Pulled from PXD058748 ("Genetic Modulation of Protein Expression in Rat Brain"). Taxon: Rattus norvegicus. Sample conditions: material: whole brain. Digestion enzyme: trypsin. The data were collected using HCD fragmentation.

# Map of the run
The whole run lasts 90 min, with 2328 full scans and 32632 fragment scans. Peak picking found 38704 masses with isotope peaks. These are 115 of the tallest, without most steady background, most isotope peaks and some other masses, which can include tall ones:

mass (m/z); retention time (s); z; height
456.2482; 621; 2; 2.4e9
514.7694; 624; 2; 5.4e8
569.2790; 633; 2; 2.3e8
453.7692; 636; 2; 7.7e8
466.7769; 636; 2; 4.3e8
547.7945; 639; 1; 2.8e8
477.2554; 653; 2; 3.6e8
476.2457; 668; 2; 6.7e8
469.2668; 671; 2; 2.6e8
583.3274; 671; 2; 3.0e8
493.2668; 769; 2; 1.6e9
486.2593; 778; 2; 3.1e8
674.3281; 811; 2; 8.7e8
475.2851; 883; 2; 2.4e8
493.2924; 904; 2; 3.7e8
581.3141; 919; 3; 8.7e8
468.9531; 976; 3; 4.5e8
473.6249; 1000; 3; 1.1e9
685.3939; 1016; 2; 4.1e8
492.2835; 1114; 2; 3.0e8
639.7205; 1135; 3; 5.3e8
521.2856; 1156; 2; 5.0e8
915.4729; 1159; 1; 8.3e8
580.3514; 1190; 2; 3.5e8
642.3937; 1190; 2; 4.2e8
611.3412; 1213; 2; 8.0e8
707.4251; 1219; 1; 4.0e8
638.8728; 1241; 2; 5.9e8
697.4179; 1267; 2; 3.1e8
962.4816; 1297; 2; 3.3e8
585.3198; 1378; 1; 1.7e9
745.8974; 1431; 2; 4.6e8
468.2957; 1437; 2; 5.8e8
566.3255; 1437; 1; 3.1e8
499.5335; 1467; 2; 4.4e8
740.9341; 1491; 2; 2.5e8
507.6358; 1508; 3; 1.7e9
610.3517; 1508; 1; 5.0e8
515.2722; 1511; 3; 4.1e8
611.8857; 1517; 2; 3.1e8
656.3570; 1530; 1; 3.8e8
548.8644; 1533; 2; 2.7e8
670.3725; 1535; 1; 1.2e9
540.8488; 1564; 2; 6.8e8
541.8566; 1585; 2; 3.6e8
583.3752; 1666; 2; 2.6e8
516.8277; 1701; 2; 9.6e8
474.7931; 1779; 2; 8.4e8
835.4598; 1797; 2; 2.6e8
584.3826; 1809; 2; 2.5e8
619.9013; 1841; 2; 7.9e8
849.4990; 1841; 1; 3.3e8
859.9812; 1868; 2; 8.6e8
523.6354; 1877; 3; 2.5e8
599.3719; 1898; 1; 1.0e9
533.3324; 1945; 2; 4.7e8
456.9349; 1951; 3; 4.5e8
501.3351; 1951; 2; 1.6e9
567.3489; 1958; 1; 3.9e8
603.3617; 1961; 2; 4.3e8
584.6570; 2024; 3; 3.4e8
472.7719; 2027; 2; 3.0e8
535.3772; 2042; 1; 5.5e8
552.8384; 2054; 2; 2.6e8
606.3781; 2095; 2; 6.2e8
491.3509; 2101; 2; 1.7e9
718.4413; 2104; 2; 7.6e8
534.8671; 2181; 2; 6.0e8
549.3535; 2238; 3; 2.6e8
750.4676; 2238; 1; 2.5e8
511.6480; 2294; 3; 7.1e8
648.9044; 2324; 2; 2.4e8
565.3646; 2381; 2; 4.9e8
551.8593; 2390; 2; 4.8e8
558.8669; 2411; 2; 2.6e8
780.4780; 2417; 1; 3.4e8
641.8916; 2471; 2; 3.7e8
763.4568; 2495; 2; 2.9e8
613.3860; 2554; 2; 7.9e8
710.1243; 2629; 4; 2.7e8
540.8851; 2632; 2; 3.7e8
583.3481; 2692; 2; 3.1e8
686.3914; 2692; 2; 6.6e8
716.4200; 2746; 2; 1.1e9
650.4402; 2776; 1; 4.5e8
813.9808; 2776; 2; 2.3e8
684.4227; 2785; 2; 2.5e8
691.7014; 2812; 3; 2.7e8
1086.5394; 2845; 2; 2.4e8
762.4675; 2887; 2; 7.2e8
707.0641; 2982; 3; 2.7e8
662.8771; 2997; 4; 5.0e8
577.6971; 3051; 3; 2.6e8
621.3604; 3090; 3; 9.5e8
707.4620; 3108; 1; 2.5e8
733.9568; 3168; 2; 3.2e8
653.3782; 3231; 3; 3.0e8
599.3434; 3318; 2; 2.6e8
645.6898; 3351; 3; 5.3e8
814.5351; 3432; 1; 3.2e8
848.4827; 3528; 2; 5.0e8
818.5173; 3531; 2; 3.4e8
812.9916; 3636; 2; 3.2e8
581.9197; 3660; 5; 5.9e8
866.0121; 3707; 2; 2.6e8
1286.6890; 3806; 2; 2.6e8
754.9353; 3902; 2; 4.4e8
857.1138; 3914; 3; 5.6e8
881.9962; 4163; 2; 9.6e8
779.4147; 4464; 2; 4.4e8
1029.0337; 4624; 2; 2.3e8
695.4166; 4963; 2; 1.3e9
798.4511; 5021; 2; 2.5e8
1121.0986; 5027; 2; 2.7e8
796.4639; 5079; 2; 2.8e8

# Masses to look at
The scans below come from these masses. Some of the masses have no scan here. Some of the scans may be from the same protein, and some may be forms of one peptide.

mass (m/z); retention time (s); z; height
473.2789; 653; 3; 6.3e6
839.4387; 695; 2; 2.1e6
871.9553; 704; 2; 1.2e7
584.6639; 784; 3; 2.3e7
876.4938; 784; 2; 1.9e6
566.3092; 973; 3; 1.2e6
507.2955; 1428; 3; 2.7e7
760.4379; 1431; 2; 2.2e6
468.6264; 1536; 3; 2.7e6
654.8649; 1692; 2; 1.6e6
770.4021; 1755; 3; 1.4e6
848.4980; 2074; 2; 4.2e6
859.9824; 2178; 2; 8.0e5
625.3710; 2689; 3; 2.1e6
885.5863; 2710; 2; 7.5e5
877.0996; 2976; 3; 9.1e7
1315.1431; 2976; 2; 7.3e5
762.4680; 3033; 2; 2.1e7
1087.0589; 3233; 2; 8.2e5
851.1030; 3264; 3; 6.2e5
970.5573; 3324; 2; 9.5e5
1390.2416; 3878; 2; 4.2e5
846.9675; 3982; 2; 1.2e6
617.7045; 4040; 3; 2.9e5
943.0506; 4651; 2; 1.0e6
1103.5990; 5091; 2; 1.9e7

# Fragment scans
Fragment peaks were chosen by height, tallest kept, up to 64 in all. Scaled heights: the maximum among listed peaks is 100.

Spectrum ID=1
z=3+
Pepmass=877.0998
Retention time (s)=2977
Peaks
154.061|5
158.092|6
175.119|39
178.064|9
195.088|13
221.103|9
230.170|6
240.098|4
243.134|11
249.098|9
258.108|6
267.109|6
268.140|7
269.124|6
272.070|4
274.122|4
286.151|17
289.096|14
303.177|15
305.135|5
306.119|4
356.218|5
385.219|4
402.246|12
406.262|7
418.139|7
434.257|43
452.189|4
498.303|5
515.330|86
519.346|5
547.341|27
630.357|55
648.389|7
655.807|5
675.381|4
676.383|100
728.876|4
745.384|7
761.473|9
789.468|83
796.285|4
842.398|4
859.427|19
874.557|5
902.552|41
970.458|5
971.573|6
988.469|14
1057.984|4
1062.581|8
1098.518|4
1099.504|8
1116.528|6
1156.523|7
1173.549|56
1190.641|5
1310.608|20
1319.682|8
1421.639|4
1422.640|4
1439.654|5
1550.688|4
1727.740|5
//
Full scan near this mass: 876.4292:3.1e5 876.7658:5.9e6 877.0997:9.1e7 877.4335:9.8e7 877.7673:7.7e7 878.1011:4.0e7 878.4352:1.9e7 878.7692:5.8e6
Interpretation: [+304.2071]-EIELLC[+57.0215]QEHGQENDDLVQR - confident, 99%
What each peak is: 158.092 -> y_1-NH3, 175.119 -> y_1, 195.088 -> HG internal, 240.098 -> QE-H2O internal, 243.134 -> IE internal, 249.098 -> EH-H2O internal, 258.108 -> QE internal, 267.109 -> EH internal, 274.122 -> LC[+57.0215] internal, 286.151 -> y_2-NH3, 289.096 -> C[+57.0215]Q internal, 303.177 -> y_2, 356.218 -> IEL internal, 385.219 -> y_3-NH3, 402.246 -> y_3, 406.262 -> a_1, 418.139 -> C[+57.0215]QE internal, 434.257 -> b_1, 452.189 -> QEHG internal, 498.303 -> y_4-NH3, 515.330 -> y_4, 519.346 -> a_2, 547.341 -> b_2, 630.357 -> y_5, 648.389 -> a_3, 655.807 -> y_11^2+, 676.383 -> b_3, 728.876 -> b_9^2+, 745.384 -> y_6, 761.473 -> a_4, 789.468 -> b_4, 842.398 -> y_7-NH3, 859.427 -> y_7, 874.557 -> a_5, 902.552 -> b_5, 970.458 -> y_8-H2O, 988.469 -> y_8, 1057.984 -> b_15^2+, 1062.581 -> b_6, 1098.518 -> y_18^2+, 1099.504 -> y_9-NH3, 1116.528 -> y_9, 1156.523 -> y_10-NH3, 1173.549 -> y_10, 1190.641 -> b_7, 1310.608 -> y_11, 1319.682 -> b_8, 1421.639 -> y_12-H2O, 1422.640 -> y_12-H2O M+1, 1439.654 -> y_12, 1550.688 -> y_13-NH3, 1727.740 -> y_14

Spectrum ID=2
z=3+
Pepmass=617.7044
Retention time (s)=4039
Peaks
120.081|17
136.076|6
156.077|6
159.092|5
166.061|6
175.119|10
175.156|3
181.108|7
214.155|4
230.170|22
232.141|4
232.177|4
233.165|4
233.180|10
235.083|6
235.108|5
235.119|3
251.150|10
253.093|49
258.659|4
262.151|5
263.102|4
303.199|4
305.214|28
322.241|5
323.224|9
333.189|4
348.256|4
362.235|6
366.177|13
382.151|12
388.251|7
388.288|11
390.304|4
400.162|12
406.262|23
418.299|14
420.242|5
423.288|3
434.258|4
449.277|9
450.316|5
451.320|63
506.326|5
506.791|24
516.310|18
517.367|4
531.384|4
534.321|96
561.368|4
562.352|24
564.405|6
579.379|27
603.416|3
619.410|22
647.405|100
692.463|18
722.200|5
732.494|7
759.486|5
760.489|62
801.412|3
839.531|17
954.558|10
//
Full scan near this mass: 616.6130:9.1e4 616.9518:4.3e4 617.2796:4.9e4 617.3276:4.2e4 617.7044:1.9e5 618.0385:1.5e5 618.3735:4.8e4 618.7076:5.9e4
Interpretation: [+304.2071]-TQIIHDFLQK[+304.2071] - confident, 99%
What each peak is: 120.081 -> imm(F), 235.108 -> DF-CO internal, 251.150 -> IH internal, 253.093 -> HD internal, 263.102 -> DF internal, 305.214 -> intact tag, 366.177 -> IHD internal, 400.162 -> HDF internal, 406.262 -> b_1, 449.277 -> b_5^2+, 451.320 -> y_1, 506.326 -> a_2, 506.791 -> b_6^2+, 516.310 -> b_2-H2O, 534.321 -> b_2, 561.368 -> y_2-H2O, 562.352 -> y_2-NH3, 579.379 -> y_2, 619.410 -> a_3, 647.405 -> b_3, 692.463 -> y_3, 732.494 -> a_4, 760.489 -> b_4, 839.531 -> y_4, 954.558 -> y_5

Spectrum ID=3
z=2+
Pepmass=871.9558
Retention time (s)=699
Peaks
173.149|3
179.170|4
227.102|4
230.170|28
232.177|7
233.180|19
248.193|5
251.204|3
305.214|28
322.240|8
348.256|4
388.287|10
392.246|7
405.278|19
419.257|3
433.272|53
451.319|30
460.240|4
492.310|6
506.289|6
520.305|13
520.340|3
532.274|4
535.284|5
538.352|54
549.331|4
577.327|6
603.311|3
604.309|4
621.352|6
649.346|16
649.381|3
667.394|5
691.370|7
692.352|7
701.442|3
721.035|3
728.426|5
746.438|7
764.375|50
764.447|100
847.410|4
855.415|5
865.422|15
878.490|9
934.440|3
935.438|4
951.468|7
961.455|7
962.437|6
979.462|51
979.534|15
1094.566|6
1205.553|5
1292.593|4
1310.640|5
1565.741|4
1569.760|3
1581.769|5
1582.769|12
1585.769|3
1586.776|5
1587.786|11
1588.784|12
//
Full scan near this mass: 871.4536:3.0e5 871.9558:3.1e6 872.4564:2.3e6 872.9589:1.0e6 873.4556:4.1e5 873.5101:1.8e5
Interpretation: [+304.2071]-QSEDTNPESK[+304.2071] - confident, 99%
What each peak is: 227.102 -> PE internal, 305.214 -> intact tag, 405.278 -> a_1, 433.272 -> b_1, 451.319 -> y_1, 492.310 -> a_2, 520.305 -> b_2, 520.340 -> y_2-H2O, 538.352 -> y_2, 621.352 -> a_3, 649.346 -> b_3, 649.381 -> y_3-H2O, 667.394 -> y_3, 746.438 -> y_4-H2O, 764.375 -> b_4, 764.447 -> y_4, 847.410 -> b_5-H2O, 865.422 -> b_5, 878.490 -> y_5, 951.468 -> a_6, 961.455 -> b_6-H2O, 962.437 -> b_6-NH3, 979.462 -> b_6, 979.534 -> y_6, 1094.566 -> y_7, 1205.553 -> b_8, 1292.593 -> b_9, 1310.640 -> y_9

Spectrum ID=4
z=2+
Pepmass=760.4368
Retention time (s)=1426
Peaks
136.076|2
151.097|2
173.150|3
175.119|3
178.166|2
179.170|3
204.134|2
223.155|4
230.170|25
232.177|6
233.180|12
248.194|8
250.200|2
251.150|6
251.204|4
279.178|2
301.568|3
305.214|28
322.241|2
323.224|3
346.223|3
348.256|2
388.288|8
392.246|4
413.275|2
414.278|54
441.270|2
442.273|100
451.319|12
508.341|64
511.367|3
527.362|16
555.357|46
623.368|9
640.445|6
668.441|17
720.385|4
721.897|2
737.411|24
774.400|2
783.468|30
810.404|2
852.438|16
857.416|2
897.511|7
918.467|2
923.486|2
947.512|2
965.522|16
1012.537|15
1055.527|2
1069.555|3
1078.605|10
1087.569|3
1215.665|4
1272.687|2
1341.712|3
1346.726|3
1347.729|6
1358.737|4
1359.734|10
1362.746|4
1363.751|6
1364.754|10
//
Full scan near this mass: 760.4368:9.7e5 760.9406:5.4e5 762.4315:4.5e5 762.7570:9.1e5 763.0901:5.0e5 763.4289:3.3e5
Interpretation: [+304.2071]-HLLDNDGK[+304.2071] - confident, 99%
What each peak is: 305.214 -> intact tag, 414.278 -> a_1, 442.273 -> b_1, 451.319 -> y_1, 508.341 -> y_2, 527.362 -> a_2, 555.357 -> b_2, 623.368 -> y_3, 640.445 -> a_3, 668.441 -> b_3, 720.385 -> y_4-NH3, 737.411 -> y_4, 783.468 -> b_4, 852.438 -> y_5, 897.511 -> b_5, 947.512 -> y_6-H2O, 965.522 -> y_6, 1012.537 -> b_6, 1069.555 -> b_7, 1078.605 -> y_7

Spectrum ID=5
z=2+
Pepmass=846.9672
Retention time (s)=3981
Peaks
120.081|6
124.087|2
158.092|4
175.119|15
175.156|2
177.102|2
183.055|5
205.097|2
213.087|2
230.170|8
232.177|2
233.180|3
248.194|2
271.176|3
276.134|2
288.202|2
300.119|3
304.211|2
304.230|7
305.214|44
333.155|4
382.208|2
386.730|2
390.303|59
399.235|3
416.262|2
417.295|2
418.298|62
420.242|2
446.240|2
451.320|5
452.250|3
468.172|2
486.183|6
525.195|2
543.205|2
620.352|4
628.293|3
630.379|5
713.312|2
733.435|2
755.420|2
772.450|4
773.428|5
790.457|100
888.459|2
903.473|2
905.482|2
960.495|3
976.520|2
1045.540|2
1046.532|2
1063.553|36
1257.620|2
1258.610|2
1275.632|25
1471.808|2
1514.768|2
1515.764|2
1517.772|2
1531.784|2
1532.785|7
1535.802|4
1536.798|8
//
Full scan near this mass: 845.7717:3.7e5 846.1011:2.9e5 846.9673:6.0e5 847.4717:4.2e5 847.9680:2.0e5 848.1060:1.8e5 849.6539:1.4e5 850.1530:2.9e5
Interpretation: [+304.2071]-IPDSADGLGFQIR - confident, 99%
What each peak is: 120.081 -> imm(F), 158.092 -> y_1-NH3, 175.119 -> y_1, 177.102 -> GF-CO internal, 205.097 -> GF internal, 213.087 -> PD internal, 271.176 -> y_2-NH3, 276.134 -> FQ internal, 288.202 -> y_2, 300.119 -> PDS internal, 305.214 -> intact tag, 333.155 -> GFQ internal, 390.303 -> a_1, 399.235 -> y_3-NH3, 416.262 -> y_3, 418.298 -> b_1, 446.240 -> LGFQ internal, 486.183 -> PDSAD internal, 543.205 -> PDSADG internal, 620.352 -> y_5, 630.379 -> b_3, 733.435 -> y_6, 773.428 -> y_7-NH3, 790.457 -> y_7, 888.459 -> y_8-NH3, 903.473 -> b_6, 905.482 -> y_8, 960.495 -> b_7, 976.520 -> y_9, 1045.540 -> y_10-H2O, 1046.532 -> y_10-NH3, 1063.553 -> y_10, 1257.620 -> y_12-H2O, 1258.610 -> y_12-NH3, 1275.632 -> y_12

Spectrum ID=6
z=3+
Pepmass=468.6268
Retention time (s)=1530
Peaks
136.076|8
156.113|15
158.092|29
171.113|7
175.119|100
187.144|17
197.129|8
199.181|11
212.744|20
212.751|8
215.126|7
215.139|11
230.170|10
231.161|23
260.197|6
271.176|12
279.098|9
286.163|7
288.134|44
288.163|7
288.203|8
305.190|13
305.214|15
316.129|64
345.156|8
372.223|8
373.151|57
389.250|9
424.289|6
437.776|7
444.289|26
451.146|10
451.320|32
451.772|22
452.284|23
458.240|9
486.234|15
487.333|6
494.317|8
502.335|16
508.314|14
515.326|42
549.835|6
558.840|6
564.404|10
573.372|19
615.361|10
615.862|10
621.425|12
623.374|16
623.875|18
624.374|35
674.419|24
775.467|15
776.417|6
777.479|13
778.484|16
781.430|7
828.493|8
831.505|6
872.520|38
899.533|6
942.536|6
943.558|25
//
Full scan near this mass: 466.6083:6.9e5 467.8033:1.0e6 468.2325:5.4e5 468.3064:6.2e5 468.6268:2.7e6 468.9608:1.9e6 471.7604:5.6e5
Interpretation: [+304.2071]-RAPTTALTLR - confident, 99%
What each peak is: 158.092 -> y_1-NH3, 175.119 -> y_1, 231.161 -> b_1^2+, 271.176 -> y_2-NH3, 288.203 -> y_2, 305.214 -> intact tag, 372.223 -> y_3-NH3, 389.250 -> y_3, 451.772 -> b_6^2+, 502.335 -> y_4, 508.314 -> b_7^2+, 515.326 -> b_2-NH3, 549.835 -> b_8-H2O^2+, 558.840 -> b_8^2+, 573.372 -> y_5, 674.419 -> y_6, 775.467 -> y_7, 831.505 -> b_5, 872.520 -> y_8, 943.558 -> y_9

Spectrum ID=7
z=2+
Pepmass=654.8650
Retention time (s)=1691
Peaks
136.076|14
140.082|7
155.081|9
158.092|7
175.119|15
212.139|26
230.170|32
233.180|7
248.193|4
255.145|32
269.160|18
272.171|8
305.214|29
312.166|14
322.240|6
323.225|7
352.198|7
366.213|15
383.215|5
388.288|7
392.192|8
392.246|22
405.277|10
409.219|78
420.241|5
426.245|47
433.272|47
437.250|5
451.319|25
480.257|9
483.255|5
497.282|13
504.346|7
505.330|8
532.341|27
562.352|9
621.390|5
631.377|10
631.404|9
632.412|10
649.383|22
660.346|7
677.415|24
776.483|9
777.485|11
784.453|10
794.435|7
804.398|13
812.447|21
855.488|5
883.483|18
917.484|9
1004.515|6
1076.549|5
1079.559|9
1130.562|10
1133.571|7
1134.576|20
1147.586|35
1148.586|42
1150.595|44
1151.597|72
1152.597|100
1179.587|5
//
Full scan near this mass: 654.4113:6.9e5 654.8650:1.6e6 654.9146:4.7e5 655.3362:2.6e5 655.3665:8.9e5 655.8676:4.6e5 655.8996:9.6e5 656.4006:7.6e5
Interpretation: [+304.2071]-SLGSYAPGPR - confident, 99%
What each peak is: 136.076 -> imm(Y), 158.092 -> y_1-NH3, 175.119 -> y_1, 255.145 -> y_2-NH3, 272.171 -> y_2, 305.214 -> intact tag, 312.166 -> y_3-NH3, 392.246 -> b_1, 409.219 -> y_4-NH3, 426.245 -> y_4, 480.257 -> y_5-NH3, 497.282 -> y_5, 505.330 -> b_2, 562.352 -> b_3, 621.390 -> a_4, 631.377 -> b_4-H2O, 649.383 -> b_4, 660.346 -> y_6, 784.453 -> a_5, 794.435 -> b_5-H2O, 804.398 -> y_8, 812.447 -> b_5, 855.488 -> a_6, 883.483 -> b_6, 917.484 -> y_9

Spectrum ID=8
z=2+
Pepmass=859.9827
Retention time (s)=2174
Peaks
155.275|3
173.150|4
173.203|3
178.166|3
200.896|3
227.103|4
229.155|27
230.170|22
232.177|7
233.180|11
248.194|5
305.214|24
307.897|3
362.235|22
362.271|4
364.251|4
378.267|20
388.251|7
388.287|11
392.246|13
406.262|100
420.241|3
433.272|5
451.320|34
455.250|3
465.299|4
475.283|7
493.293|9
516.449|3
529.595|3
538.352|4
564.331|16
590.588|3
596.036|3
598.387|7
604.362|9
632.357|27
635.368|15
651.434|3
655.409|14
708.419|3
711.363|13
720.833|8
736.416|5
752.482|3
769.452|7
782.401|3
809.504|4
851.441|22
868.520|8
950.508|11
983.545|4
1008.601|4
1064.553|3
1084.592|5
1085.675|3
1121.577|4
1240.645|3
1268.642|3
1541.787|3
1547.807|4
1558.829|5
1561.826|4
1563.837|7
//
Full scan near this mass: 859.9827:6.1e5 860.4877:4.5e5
Interpretation: [+304.2071]-STAATDVNGFK[+304.2071] - confident, 99%
What each peak is: 305.214 -> intact tag, 364.251 -> a_1, 392.246 -> b_1, 451.320 -> y_1, 465.299 -> a_2, 475.283 -> b_2-H2O, 493.293 -> b_2, 564.331 -> b_3, 598.387 -> y_2, 635.368 -> b_4, 655.409 -> y_3, 708.419 -> a_5, 736.416 -> b_5, 769.452 -> y_4, 851.441 -> b_6, 868.520 -> y_5, 950.508 -> b_7, 983.545 -> y_6, 1064.553 -> b_8, 1084.592 -> y_7, 1121.577 -> b_9, 1240.645 -> a_10, 1268.642 -> b_10

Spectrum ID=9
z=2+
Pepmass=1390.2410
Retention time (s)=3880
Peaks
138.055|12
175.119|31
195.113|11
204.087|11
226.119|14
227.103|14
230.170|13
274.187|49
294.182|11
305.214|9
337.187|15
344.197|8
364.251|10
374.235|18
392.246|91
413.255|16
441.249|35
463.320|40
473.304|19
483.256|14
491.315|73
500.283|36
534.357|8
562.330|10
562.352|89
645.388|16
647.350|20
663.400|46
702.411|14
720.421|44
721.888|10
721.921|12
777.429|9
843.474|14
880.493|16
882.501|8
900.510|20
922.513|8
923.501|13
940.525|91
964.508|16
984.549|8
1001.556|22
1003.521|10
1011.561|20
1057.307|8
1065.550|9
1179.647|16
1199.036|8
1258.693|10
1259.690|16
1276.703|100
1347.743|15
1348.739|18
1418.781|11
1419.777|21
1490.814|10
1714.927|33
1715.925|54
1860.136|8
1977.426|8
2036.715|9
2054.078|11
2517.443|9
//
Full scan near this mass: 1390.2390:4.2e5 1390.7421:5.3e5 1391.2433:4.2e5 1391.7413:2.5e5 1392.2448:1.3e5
Interpretation: [+304.2071]-SVATGPM[+15.9949]TPQAAAPPAAPPVFPEVR - confident, 99%
What each peak is: 175.119 -> y_1, 195.113 -> PP internal, 226.119 -> PQ internal, 227.103 -> PE internal, 274.187 -> y_2, 294.182 -> PPV internal, 305.214 -> intact tag, 337.187 -> AAPP internal, 344.197 -> PVF internal, 364.251 -> a_1, 392.246 -> b_1, 441.249 -> PPVF internal, 463.320 -> a_2, 473.304 -> b_2-H2O, 483.256 -> y_4-NH3, 491.315 -> b_2, 500.283 -> y_4, 534.357 -> a_3, 562.352 -> b_3, 645.388 -> b_4-H2O, 647.350 -> y_5, 663.400 -> b_4, 702.411 -> b_5-H2O, 720.421 -> b_5, 843.474 -> y_7, 900.510 -> b_7-CH4SO, 922.513 -> y_8-H2O, 923.501 -> y_8-NH3, 940.525 -> y_8, 964.508 -> b_7, 1001.556 -> b_8-CH4SO, 1011.561 -> y_9, 1065.550 -> b_8, 1179.647 -> y_11, 1258.693 -> y_12-H2O, 1276.703 -> y_12, 1347.743 -> y_13, 1348.739 -> y_13 M+1, 1418.781 -> y_14, 1714.927 -> y_17, 1715.925 -> y_17 M+1

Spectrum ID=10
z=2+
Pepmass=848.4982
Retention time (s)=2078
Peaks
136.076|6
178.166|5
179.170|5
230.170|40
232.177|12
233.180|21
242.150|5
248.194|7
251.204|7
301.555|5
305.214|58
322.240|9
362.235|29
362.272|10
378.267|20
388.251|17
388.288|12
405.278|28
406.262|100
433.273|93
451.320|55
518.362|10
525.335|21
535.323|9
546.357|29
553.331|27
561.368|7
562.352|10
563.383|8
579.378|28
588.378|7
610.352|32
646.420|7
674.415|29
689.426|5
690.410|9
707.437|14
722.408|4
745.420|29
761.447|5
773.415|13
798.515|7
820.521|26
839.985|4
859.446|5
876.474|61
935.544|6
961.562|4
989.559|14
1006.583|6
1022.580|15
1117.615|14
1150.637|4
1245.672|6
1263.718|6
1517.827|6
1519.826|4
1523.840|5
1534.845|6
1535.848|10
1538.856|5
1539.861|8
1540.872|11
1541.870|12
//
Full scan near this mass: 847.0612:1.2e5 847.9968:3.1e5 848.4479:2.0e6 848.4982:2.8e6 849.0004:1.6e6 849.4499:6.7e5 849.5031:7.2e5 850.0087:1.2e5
Interpretation: [+304.2071]-QLQSDLQQK[+304.2071] - confident, 99%
What each peak is: 242.150 -> LQ internal, 305.214 -> intact tag, 405.278 -> a_1, 433.273 -> b_1, 451.320 -> y_1, 518.362 -> a_2, 546.357 -> b_2, 561.368 -> y_2-H2O, 562.352 -> y_2-NH3, 579.378 -> y_2, 646.420 -> a_3, 674.415 -> b_3, 689.426 -> y_3-H2O, 690.410 -> y_3-NH3, 707.437 -> y_3, 761.447 -> b_4, 820.521 -> y_4, 839.985 -> precursor-NH3^2+, 859.446 -> b_5-NH3, 876.474 -> b_5, 935.544 -> y_5, 961.562 -> a_6, 989.559 -> b_6, 1022.580 -> y_6, 1117.615 -> b_7, 1150.637 -> y_7, 1245.672 -> b_8, 1263.718 -> y_8

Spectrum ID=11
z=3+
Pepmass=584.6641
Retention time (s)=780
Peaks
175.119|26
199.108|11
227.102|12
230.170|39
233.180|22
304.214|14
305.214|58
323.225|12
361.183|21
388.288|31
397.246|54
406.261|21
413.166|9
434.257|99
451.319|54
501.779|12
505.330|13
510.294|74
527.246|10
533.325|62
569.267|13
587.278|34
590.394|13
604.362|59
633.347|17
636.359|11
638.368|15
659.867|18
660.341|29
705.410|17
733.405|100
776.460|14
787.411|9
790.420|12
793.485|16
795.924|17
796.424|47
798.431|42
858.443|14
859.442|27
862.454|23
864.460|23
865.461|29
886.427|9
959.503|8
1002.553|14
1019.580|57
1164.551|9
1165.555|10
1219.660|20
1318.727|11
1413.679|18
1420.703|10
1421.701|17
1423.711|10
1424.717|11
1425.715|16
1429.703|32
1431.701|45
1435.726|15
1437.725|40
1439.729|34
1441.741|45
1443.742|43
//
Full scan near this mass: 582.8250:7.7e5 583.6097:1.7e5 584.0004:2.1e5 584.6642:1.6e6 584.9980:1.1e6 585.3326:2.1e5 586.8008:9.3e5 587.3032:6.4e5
Interpretation: [+304.2071]-EVAEPEGERK[+304.2071] - confident, 99%
What each peak is: 199.108 -> EP-CO internal, 227.102 -> EP internal, 304.214 -> y_2^2+, 305.214 -> intact tag, 397.246 -> y_4^2+, 406.261 -> a_1, 413.166 -> EPEG internal, 434.257 -> b_1, 451.319 -> y_1, 501.779 -> y_6-NH3^2+, 505.330 -> a_2, 510.294 -> y_6^2+, 533.325 -> b_2, 569.267 -> PEGER internal, 590.394 -> y_2-NH3, 604.362 -> b_3, 659.867 -> y_9^2+, 705.410 -> a_4, 733.405 -> b_4, 776.460 -> y_4-NH3, 793.485 -> y_4, 959.503 -> b_6, 1002.553 -> y_6-NH3, 1019.580 -> y_6, 1219.660 -> y_8, 1318.727 -> y_9

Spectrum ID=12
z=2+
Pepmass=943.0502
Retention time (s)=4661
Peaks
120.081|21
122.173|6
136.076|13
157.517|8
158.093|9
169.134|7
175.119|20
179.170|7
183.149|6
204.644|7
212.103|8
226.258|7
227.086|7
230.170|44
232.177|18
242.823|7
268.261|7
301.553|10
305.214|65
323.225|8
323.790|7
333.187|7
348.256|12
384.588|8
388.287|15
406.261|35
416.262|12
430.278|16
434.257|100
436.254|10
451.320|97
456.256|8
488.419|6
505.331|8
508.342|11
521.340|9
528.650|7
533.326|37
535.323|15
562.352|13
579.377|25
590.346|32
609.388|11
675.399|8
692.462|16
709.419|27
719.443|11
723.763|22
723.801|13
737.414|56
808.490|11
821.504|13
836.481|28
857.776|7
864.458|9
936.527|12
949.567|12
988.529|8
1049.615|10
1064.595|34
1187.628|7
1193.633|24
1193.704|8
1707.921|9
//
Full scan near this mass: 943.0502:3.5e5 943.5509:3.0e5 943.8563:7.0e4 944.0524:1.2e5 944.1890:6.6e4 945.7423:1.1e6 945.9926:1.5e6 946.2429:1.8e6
Interpretation: [+304.2071]-EVGFVLDEIQK[+304.2071] - confident, 99%
What each peak is: 120.081 -> imm(F), 305.214 -> intact tag, 406.261 -> a_1, 434.257 -> b_1, 451.320 -> y_1, 505.331 -> a_2, 533.326 -> b_2, 562.352 -> a_3, 579.377 -> y_2, 590.346 -> b_3, 692.462 -> y_3, 709.419 -> a_4, 737.414 -> b_4, 808.490 -> a_5, 821.504 -> y_4, 836.481 -> b_5, 936.527 -> y_5, 949.567 -> b_6, 1049.615 -> y_6, 1064.595 -> b_7, 1193.633 -> b_8

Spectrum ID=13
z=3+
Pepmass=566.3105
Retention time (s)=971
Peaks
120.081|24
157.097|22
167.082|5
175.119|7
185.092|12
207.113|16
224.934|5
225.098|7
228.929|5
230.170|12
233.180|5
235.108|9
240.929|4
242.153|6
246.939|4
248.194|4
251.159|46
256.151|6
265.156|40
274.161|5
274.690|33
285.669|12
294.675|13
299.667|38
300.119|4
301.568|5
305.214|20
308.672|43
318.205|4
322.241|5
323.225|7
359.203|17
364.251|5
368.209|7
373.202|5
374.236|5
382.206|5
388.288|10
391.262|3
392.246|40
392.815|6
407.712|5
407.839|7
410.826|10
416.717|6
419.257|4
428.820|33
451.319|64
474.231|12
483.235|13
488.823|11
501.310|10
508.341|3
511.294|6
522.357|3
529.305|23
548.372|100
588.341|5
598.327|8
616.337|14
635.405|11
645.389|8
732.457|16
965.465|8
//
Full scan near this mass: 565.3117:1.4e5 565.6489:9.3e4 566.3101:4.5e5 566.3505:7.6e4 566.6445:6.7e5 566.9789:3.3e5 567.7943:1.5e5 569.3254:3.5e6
Interpretation: [+304.2071]-SHSFSDPSPK[+304.2071] - confident, 99%
What each peak is: 120.081 -> imm(F), 157.097 -> PS-CO internal, 167.082 -> PS-H2O internal, 185.092 -> PS internal, 207.113 -> SF-CO internal, 225.098 -> HS internal, 235.108 -> SF internal, 256.151 -> b_2-H2O^2+, 265.156 -> b_2^2+, 274.690 -> y_2^2+, 299.667 -> b_3-H2O^2+, 300.119 -> SDP internal, 305.214 -> intact tag, 308.672 -> b_3^2+, 318.205 -> y_3^2+, 364.251 -> a_1, 373.202 -> b_4-H2O^2+, 382.206 -> b_4^2+, 392.246 -> b_1, 416.717 -> b_5-H2O^2+, 451.319 -> y_1, 474.231 -> b_6-H2O^2+, 483.235 -> b_6^2+, 501.310 -> a_2, 511.294 -> b_2-H2O, 529.305 -> b_2, 548.372 -> y_2, 588.341 -> a_3, 598.327 -> b_3-H2O, 616.337 -> b_3, 635.405 -> y_3, 732.457 -> y_4, 965.465 -> b_6

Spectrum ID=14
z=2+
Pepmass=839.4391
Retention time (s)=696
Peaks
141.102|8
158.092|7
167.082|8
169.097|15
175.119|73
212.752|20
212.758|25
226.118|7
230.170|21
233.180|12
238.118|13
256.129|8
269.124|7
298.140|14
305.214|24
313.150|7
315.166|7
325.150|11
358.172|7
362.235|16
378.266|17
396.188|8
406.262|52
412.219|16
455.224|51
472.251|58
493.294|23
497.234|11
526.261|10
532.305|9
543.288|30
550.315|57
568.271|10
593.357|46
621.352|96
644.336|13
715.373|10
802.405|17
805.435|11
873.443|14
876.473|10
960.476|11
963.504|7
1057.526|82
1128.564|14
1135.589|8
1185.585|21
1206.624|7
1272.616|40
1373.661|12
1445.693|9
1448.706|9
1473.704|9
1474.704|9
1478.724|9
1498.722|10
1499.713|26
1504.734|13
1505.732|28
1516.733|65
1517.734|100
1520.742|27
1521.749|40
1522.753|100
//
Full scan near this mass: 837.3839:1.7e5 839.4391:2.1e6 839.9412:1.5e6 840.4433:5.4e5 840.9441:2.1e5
Interpretation: [+304.2071]-TSGAPSASATAPAER - confident, 99%
What each peak is: 141.102 -> AP-CO internal, 158.092 -> y_1-NH3, 169.097 -> AP internal, 175.119 -> y_1, 226.118 -> GAP internal, 238.118 -> APS-H2O internal, 256.129 -> APS internal, 298.140 -> PAE internal, 305.214 -> intact tag, 313.150 -> SGAP internal, 358.172 -> y_3-NH3, 378.266 -> a_1, 406.262 -> b_1, 455.224 -> y_4-NH3, 472.251 -> y_4, 493.294 -> b_2, 526.261 -> y_5-NH3, 532.305 -> b_3-H2O, 543.288 -> y_5, 550.315 -> b_3, 593.357 -> a_4, 621.352 -> b_4, 644.336 -> y_6, 715.373 -> y_7, 802.405 -> y_8, 805.435 -> b_6, 873.443 -> y_9, 876.473 -> b_7, 960.476 -> y_10, 963.504 -> b_8, 1057.526 -> y_11, 1128.564 -> y_12, 1135.589 -> b_10, 1185.585 -> y_13, 1206.624 -> b_11, 1272.616 -> y_14

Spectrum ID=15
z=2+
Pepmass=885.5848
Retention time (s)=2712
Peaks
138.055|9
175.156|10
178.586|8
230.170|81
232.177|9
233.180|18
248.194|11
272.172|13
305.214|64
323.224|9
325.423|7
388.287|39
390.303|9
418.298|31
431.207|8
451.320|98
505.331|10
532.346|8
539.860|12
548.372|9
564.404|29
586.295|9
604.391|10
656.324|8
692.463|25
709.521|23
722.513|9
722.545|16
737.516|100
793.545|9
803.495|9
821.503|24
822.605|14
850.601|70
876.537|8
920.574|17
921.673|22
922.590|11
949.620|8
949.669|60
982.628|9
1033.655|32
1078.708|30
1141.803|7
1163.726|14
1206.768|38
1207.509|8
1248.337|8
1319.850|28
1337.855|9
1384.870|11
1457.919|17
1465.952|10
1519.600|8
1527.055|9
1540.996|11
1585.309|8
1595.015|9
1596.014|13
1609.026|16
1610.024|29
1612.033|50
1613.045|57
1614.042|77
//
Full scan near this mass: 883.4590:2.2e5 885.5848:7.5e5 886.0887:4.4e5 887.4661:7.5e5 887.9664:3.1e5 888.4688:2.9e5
Interpretation: [+304.2071]-K[+304.2071]LVEQLK[+304.2071] - confident, 99%
What each peak is: 305.214 -> intact tag, 451.320 -> y_1, 539.860 -> b_4^2+, 564.404 -> y_2, 692.463 -> y_3, 709.521 -> a_1, 737.516 -> b_1, 803.495 -> y_4-H2O, 821.503 -> y_4, 822.605 -> a_2, 850.601 -> b_2, 920.574 -> y_5, 921.673 -> a_3, 949.669 -> b_3, 1033.655 -> y_6, 1078.708 -> b_4, 1206.768 -> b_5, 1319.850 -> b_6

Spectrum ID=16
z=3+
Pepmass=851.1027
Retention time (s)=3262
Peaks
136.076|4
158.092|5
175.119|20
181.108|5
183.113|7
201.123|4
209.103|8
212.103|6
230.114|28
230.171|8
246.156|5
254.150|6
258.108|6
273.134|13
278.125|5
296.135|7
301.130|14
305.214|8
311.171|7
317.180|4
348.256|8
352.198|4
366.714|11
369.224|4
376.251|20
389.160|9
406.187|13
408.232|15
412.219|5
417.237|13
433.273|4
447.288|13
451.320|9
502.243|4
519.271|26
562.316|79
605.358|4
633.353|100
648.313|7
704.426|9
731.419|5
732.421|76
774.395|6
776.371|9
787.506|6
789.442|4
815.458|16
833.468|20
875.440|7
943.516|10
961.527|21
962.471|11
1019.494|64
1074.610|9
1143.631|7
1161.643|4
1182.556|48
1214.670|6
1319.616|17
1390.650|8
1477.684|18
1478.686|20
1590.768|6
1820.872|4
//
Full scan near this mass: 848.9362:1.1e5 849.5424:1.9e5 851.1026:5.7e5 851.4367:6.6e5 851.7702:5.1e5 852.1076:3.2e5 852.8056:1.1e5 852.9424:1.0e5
Interpretation: [+304.2071]-AADAVTQISAHYGSVQEIC[+57.0215]AR - confident, 99%
What each peak is: 136.076 -> imm(Y), 158.092 -> y_1-NH3, 175.119 -> y_1, 181.108 -> AH-CO internal, 183.113 -> VT-H2O internal, 201.123 -> VT internal, 209.103 -> AH internal, 212.103 -> TQ-H2O internal, 230.114 -> TQ internal, 246.156 -> y_2, 258.108 -> QE internal, 273.134 -> HY-CO internal, 278.125 -> SAH-H2O internal, 296.135 -> SAH internal, 301.130 -> HY internal, 305.214 -> intact tag, 348.256 -> a_1, 376.251 -> b_1, 389.160 -> y_3-NH3, 406.187 -> y_3, 447.288 -> b_2, 502.243 -> y_4-NH3, 519.271 -> y_4, 562.316 -> b_3, 605.358 -> a_4, 633.353 -> b_4, 648.313 -> y_5, 704.426 -> a_5, 732.421 -> b_5, 776.371 -> y_6, 815.458 -> b_6-H2O, 833.468 -> b_6, 875.440 -> y_7, 943.516 -> b_7-H2O, 961.527 -> b_7, 962.471 -> y_8, 1019.494 -> y_9, 1074.610 -> b_8, 1143.631 -> b_9-H2O, 1161.643 -> b_9, 1182.556 -> y_10, 1214.670 -> b_10-H2O, 1319.616 -> y_11, 1390.650 -> y_12, 1477.684 -> y_13, 1478.686 -> y_13 M+1, 1590.768 -> y_14

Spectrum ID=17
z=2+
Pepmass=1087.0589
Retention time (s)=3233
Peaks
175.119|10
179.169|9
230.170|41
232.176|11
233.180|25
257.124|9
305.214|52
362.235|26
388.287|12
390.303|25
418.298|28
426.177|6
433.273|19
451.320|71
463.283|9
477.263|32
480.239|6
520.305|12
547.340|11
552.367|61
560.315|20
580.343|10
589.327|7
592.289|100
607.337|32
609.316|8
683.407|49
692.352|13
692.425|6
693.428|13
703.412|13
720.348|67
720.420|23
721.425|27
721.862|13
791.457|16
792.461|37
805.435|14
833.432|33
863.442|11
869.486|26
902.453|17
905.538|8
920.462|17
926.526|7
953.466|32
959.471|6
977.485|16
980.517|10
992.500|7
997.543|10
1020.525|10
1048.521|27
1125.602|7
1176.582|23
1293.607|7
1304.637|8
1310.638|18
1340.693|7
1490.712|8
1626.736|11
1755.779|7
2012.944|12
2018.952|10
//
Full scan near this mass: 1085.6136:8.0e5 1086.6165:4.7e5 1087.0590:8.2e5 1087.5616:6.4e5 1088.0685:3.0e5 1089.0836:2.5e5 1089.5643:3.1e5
Interpretation: [+304.2071]-GDDQLSGAQQWMTK[+304.2071] - confident, 99%
What each peak is: 257.124 -> QQ internal, 305.214 -> intact tag, 362.235 -> b_1, 451.320 -> y_1, 477.263 -> b_2, 552.367 -> y_2, 592.289 -> b_3, 683.407 -> y_3, 692.352 -> a_4, 720.348 -> b_4, 805.435 -> a_5, 833.432 -> b_5, 869.486 -> y_4, 902.453 -> b_6-H2O, 920.462 -> b_6, 959.471 -> b_7-H2O, 977.485 -> b_7, 980.517 -> y_5-NH3, 997.543 -> y_5, 1020.525 -> a_8, 1048.521 -> b_8, 1125.602 -> y_6, 1176.582 -> b_9, 1304.637 -> b_10, 1340.693 -> y_9, 1490.712 -> b_11

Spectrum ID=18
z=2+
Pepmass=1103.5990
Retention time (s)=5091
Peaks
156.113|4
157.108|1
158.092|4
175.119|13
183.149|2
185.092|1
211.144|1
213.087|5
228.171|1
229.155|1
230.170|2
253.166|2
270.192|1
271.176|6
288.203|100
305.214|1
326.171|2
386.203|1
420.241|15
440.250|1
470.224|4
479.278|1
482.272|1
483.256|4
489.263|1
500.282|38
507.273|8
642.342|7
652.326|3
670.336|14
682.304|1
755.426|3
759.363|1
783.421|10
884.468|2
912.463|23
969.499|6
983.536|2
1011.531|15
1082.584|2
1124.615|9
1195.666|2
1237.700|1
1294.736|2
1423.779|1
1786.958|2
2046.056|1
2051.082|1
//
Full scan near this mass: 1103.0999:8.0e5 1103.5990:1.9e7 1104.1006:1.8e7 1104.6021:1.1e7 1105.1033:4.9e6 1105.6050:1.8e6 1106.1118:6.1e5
Interpretation: [+304.2071]-DSYIEVLLPLGSDPDLR - confident, 99%
What each peak is: 157.108 -> y_1-H2O, 158.092 -> y_1-NH3, 175.119 -> y_1, 183.149 -> LP-CO internal, 185.092 -> DP-CO internal, 211.144 -> LP internal, 213.087 -> DP internal, 270.192 -> y_2-H2O, 271.176 -> y_2-NH3, 288.203 -> y_2, 305.214 -> intact tag, 326.171 -> PDL internal, 386.203 -> y_3-NH3, 420.241 -> b_1, 470.224 -> PLGSD internal, 479.278 -> a_2, 482.272 -> y_4-H2O, 483.256 -> y_4-NH3, 489.263 -> b_2-H2O, 500.282 -> y_4, 507.273 -> b_2, 642.342 -> a_3, 652.326 -> b_3-H2O, 670.336 -> b_3, 755.426 -> a_4, 759.363 -> y_7, 783.421 -> b_4, 884.468 -> a_5, 912.463 -> b_5, 969.499 -> y_9, 983.536 -> a_6, 1011.531 -> b_6, 1082.584 -> y_10, 1124.615 -> b_7, 1195.666 -> y_11, 1237.700 -> b_8, 1294.736 -> y_12, 1423.779 -> y_13, 1786.958 -> y_16

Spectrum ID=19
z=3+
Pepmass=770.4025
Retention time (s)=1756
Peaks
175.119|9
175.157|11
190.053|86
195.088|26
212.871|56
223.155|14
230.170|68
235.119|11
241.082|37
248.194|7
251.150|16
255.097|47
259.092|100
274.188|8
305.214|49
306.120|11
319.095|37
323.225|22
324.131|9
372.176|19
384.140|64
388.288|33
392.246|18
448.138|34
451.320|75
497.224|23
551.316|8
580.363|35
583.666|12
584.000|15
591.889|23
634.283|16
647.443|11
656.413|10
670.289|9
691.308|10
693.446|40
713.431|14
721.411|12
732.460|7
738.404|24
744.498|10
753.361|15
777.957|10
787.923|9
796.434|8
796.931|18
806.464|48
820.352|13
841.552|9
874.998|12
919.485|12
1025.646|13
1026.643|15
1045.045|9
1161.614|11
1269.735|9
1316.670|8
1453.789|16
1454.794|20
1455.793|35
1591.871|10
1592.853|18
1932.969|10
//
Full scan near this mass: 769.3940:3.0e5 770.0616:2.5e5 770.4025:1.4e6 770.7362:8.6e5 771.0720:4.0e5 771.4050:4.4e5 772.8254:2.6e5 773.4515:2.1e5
Interpretation: [+42.0106]-M[+15.9949]EELHGENEGK[+304.2071]LEK[+304.2071] - confident, 99%
What each peak is: 190.053 -> b_1, 255.097 -> b_2-CH4SO, 305.214 -> intact tag, 306.120 -> HGE-H2O internal, 319.095 -> b_2, 324.131 -> HGE internal, 372.176 -> EEL internal, 384.140 -> b_3-CH4SO, 448.138 -> b_3, 451.320 -> y_1, 497.224 -> b_4-CH4SO, 580.363 -> y_2, 591.889 -> y_5^2+, 634.283 -> b_5-CH4SO, 656.413 -> y_6^2+, 691.308 -> b_6-CH4SO, 693.446 -> y_3, 713.431 -> y_7^2+, 732.460 -> EGK[+304.2071]L internal, 777.957 -> y_8^2+, 806.464 -> y_9^2+, 820.352 -> b_7-CH4SO, 874.998 -> y_10^2+

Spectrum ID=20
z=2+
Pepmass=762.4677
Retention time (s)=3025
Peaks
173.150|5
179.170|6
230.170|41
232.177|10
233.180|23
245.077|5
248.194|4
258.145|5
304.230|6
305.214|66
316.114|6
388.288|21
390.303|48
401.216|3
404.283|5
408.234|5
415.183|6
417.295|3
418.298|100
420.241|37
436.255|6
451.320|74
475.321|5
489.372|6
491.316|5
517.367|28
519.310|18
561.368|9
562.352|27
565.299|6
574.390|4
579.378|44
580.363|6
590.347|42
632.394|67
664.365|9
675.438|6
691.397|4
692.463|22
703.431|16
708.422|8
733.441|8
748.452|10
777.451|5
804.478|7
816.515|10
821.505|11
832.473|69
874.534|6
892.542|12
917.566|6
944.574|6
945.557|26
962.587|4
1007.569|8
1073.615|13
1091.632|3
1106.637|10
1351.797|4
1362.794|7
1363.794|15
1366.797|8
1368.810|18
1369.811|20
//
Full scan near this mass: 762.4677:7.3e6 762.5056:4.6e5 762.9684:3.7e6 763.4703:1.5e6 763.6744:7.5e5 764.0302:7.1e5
Interpretation: [+304.2071]-DVAILQEK[+304.2071] - confident, 99%
What each peak is: 305.214 -> intact tag, 420.241 -> b_1, 451.320 -> y_1, 491.316 -> a_2, 519.310 -> b_2, 562.352 -> a_3, 580.363 -> y_2, 590.347 -> b_3, 675.438 -> a_4, 691.397 -> y_3-NH3, 703.431 -> b_4, 708.422 -> y_3, 804.478 -> y_4-NH3, 816.515 -> b_5, 821.505 -> y_4, 917.566 -> y_5-NH3, 944.574 -> b_6, 1073.615 -> b_7

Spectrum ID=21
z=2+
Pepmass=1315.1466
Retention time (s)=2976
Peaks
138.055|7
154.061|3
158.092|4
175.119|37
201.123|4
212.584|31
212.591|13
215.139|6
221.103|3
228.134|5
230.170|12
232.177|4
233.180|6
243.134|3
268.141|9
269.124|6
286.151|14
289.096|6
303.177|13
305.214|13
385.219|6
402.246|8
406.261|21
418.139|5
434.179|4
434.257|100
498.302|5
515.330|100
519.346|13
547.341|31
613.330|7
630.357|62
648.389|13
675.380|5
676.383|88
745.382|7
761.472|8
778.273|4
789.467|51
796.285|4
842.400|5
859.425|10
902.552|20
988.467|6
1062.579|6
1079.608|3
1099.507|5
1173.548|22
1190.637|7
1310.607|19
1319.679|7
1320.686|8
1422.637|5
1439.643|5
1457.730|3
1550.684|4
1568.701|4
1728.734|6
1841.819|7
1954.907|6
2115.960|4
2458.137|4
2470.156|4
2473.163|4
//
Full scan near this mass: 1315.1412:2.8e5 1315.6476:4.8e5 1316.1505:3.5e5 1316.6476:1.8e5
The same neutral mass as scan 1, in a different charge state and at about the same time. Shared peaks include that scan's y_4, y_5, y_6, y_7, y_8, y_10, y_11 and y_12.
Interpretation: [+304.2071]-EIELLC[+57.0215]QEHGQENDDLVQR - confident, 99%
What each peak is: 158.092 -> y_1-NH3, 175.119 -> y_1, 215.139 -> IE-CO internal, 228.134 -> VQ internal, 243.134 -> IE internal, 286.151 -> y_2-NH3, 289.096 -> C[+57.0215]Q internal, 303.177 -> y_2, 305.214 -> intact tag, 385.219 -> y_3-NH3, 402.246 -> y_3, 406.261 -> a_1, 418.139 -> C[+57.0215]QE internal, 434.257 -> b_1, 498.302 -> y_4-NH3, 515.330 -> y_4, 519.346 -> a_2, 547.341 -> b_2, 613.330 -> y_5-NH3, 630.357 -> y_5, 648.389 -> a_3, 676.383 -> b_3, 745.382 -> y_6, 761.472 -> a_4, 789.467 -> b_4, 842.400 -> y_7-NH3, 859.425 -> y_7, 902.552 -> b_5, 988.467 -> y_8, 1062.579 -> b_6, 1099.507 -> y_9-NH3, 1173.548 -> y_10, 1190.637 -> b_7, 1310.607 -> y_11, 1319.679 -> b_8, 1320.686 -> b_8 M+1, 1439.643 -> y_12, 1550.684 -> y_13-NH3

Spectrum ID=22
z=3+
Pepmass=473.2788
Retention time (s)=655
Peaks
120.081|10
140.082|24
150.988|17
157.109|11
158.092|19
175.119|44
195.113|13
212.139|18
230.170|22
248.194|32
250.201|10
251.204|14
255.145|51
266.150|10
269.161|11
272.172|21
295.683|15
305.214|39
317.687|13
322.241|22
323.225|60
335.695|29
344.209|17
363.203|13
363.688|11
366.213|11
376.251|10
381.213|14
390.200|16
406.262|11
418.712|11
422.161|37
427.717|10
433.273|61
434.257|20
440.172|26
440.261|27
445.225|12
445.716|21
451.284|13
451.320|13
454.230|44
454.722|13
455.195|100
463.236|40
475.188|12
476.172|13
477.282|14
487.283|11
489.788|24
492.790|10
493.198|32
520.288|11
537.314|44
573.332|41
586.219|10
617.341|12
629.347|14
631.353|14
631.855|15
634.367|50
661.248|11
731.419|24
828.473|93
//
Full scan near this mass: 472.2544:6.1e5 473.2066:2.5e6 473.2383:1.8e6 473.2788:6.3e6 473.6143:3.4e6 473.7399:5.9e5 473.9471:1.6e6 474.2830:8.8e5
Interpretation: [+304.2071]-ERPPPPPAPR - confident, 99%
What each peak is: 157.109 -> y_1-H2O, 158.092 -> y_1-NH3, 175.119 -> y_1, 255.145 -> y_2-NH3, 266.150 -> PPA internal, 269.161 -> y_5^2+, 272.172 -> y_2, 295.683 -> b_2^2+, 305.214 -> intact tag, 317.687 -> y_6^2+, 335.695 -> b_3-NH3^2+, 344.209 -> b_3^2+, 363.203 -> PPPA internal, 366.213 -> y_7^2+, 406.262 -> a_1, 434.257 -> b_1, 440.261 -> y_4, 489.788 -> b_6^2+, 492.790 -> y_9^2+, 520.288 -> y_5-NH3, 537.314 -> y_5, 573.332 -> b_2-NH3, 617.341 -> y_6-NH3, 634.367 -> y_6, 731.419 -> y_7, 828.473 -> y_8

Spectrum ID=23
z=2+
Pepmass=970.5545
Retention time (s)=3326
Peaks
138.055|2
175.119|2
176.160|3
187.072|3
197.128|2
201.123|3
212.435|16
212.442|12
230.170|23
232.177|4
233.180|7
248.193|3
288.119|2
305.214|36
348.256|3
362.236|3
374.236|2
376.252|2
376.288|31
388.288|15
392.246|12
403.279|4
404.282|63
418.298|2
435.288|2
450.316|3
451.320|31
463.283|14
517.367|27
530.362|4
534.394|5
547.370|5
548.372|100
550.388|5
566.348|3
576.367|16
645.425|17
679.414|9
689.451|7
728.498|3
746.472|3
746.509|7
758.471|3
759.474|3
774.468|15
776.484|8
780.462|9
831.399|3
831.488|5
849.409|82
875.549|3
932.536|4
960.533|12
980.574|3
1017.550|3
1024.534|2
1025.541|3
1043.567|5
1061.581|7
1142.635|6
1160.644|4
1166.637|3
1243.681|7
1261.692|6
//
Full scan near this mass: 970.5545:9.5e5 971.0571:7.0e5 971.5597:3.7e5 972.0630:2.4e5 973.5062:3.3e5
Interpretation: [+304.2071]-VLQEGETVTMPK[+304.2071] - confident, 99%
What each peak is: 187.072 -> EG internal, 201.123 -> TV internal, 288.119 -> GET internal, 305.214 -> intact tag, 376.288 -> a_1, 404.282 -> b_1, 451.320 -> y_1, 517.367 -> b_2, 530.362 -> y_2-H2O, 548.372 -> y_2, 645.425 -> b_3, 679.414 -> y_3, 746.472 -> a_4, 774.468 -> b_4, 780.462 -> y_4, 831.488 -> b_5, 932.536 -> a_6, 960.533 -> b_6, 980.574 -> y_6, 1043.567 -> b_7-H2O, 1061.581 -> b_7, 1142.635 -> b_8-H2O, 1160.644 -> b_8, 1166.637 -> y_8, 1243.681 -> b_9-H2O, 1261.692 -> b_9

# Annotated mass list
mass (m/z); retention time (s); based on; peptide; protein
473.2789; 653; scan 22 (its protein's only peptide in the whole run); [+304.2071]-ERPPPPPAPR; Tdrd7 (rests on one peptide)
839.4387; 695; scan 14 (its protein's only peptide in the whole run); [+304.2071]-TSGAPSASATAPAER; Nelfb (rests on one peptide)
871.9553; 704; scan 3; [+304.2071]-QSEDTNPESK[+304.2071]; Luc7l3
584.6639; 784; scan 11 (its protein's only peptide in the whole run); [+304.2071]-EVAEPEGERK[+304.2071]; Smarcc2 (rests on one peptide)
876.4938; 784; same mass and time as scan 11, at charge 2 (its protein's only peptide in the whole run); [+304.2071]-EVAEPEGERK[+304.2071]; Smarcc2 (rests on one peptide)
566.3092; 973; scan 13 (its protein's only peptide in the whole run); [+304.2071]-SHSFSDPSPK[+304.2071]; Map4k4 (rests on one peptide)
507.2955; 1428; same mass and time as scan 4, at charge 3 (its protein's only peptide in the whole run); [+304.2071]-HLLDNDGK[+304.2071]; Cast (rests on one peptide)
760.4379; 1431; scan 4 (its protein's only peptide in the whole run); [+304.2071]-HLLDNDGK[+304.2071]; Cast (rests on one peptide)
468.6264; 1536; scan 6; [+304.2071]-RAPTTALTLR; Shank2
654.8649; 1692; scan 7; [+304.2071]-SLGSYAPGPR; Shank2
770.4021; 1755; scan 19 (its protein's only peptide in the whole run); [+42.0106]-M[+15.9949]EELHGENEGK[+304.2071]LEK[+304.2071]; Tceal6 (rests on one peptide)
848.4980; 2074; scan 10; [+304.2071]-QLQSDLQQK[+304.2071]; Iqgap1
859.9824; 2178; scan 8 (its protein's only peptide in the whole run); [+304.2071]-STAATDVNGFK[+304.2071]; Otud4 (rests on one peptide)
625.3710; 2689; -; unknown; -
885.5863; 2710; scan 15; [+304.2071]-K[+304.2071]LVEQLK[+304.2071]; Luc7l3
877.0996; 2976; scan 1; [+304.2071]-EIELLC[+57.0215]QEHGQENDDLVQR; Mapre2
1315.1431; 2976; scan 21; [+304.2071]-EIELLC[+57.0215]QEHGQENDDLVQR; Mapre2
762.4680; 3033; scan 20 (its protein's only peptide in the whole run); [+304.2071]-DVAILQEK[+304.2071]; Trophinin (M0R5Z6) (rests on one peptide)
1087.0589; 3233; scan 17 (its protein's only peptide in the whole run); [+304.2071]-GDDQLSGAQQWMTK[+304.2071]; Prcc (rests on one peptide)
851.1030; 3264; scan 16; [+304.2071]-AADAVTQISAHYGSVQEIC[+57.0215]AR; Atp2b4
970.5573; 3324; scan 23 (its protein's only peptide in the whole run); [+304.2071]-VLQEGETVTMPK[+304.2071]; Ggt1 (rests on one peptide)
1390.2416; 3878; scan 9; [+304.2071]-SVATGPM[+15.9949]TPQAAAPPAAPPVFPEVR; Gprin1
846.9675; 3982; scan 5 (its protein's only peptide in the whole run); [+304.2071]-IPDSADGLGFQIR; Prex2 (rests on one peptide)
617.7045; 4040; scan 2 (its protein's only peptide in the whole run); [+304.2071]-TQIIHDFLQK[+304.2071]; Lig3 (rests on one peptide)
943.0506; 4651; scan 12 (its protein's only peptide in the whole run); [+304.2071]-EVGFVLDEIQK[+304.2071]; Atrnl1 (rests on one peptide)
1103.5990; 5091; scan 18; [+304.2071]-DSYIEVLLPLGSDPDLR; Acot9

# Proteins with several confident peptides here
- Scans 3 and 15: 2 peptides of Luc7-like protein (Luc7l3, D3ZFB2). These scans cover residues 160-166 and 399-408 of its 491 residues.
- Scans 6 and 7: 2 peptides of SH3 and multiple ankyrin repeat domains protein 2 (Shank2, Q9QX74). These scans cover residues 84-93 and 361-370 of its 1474 residues.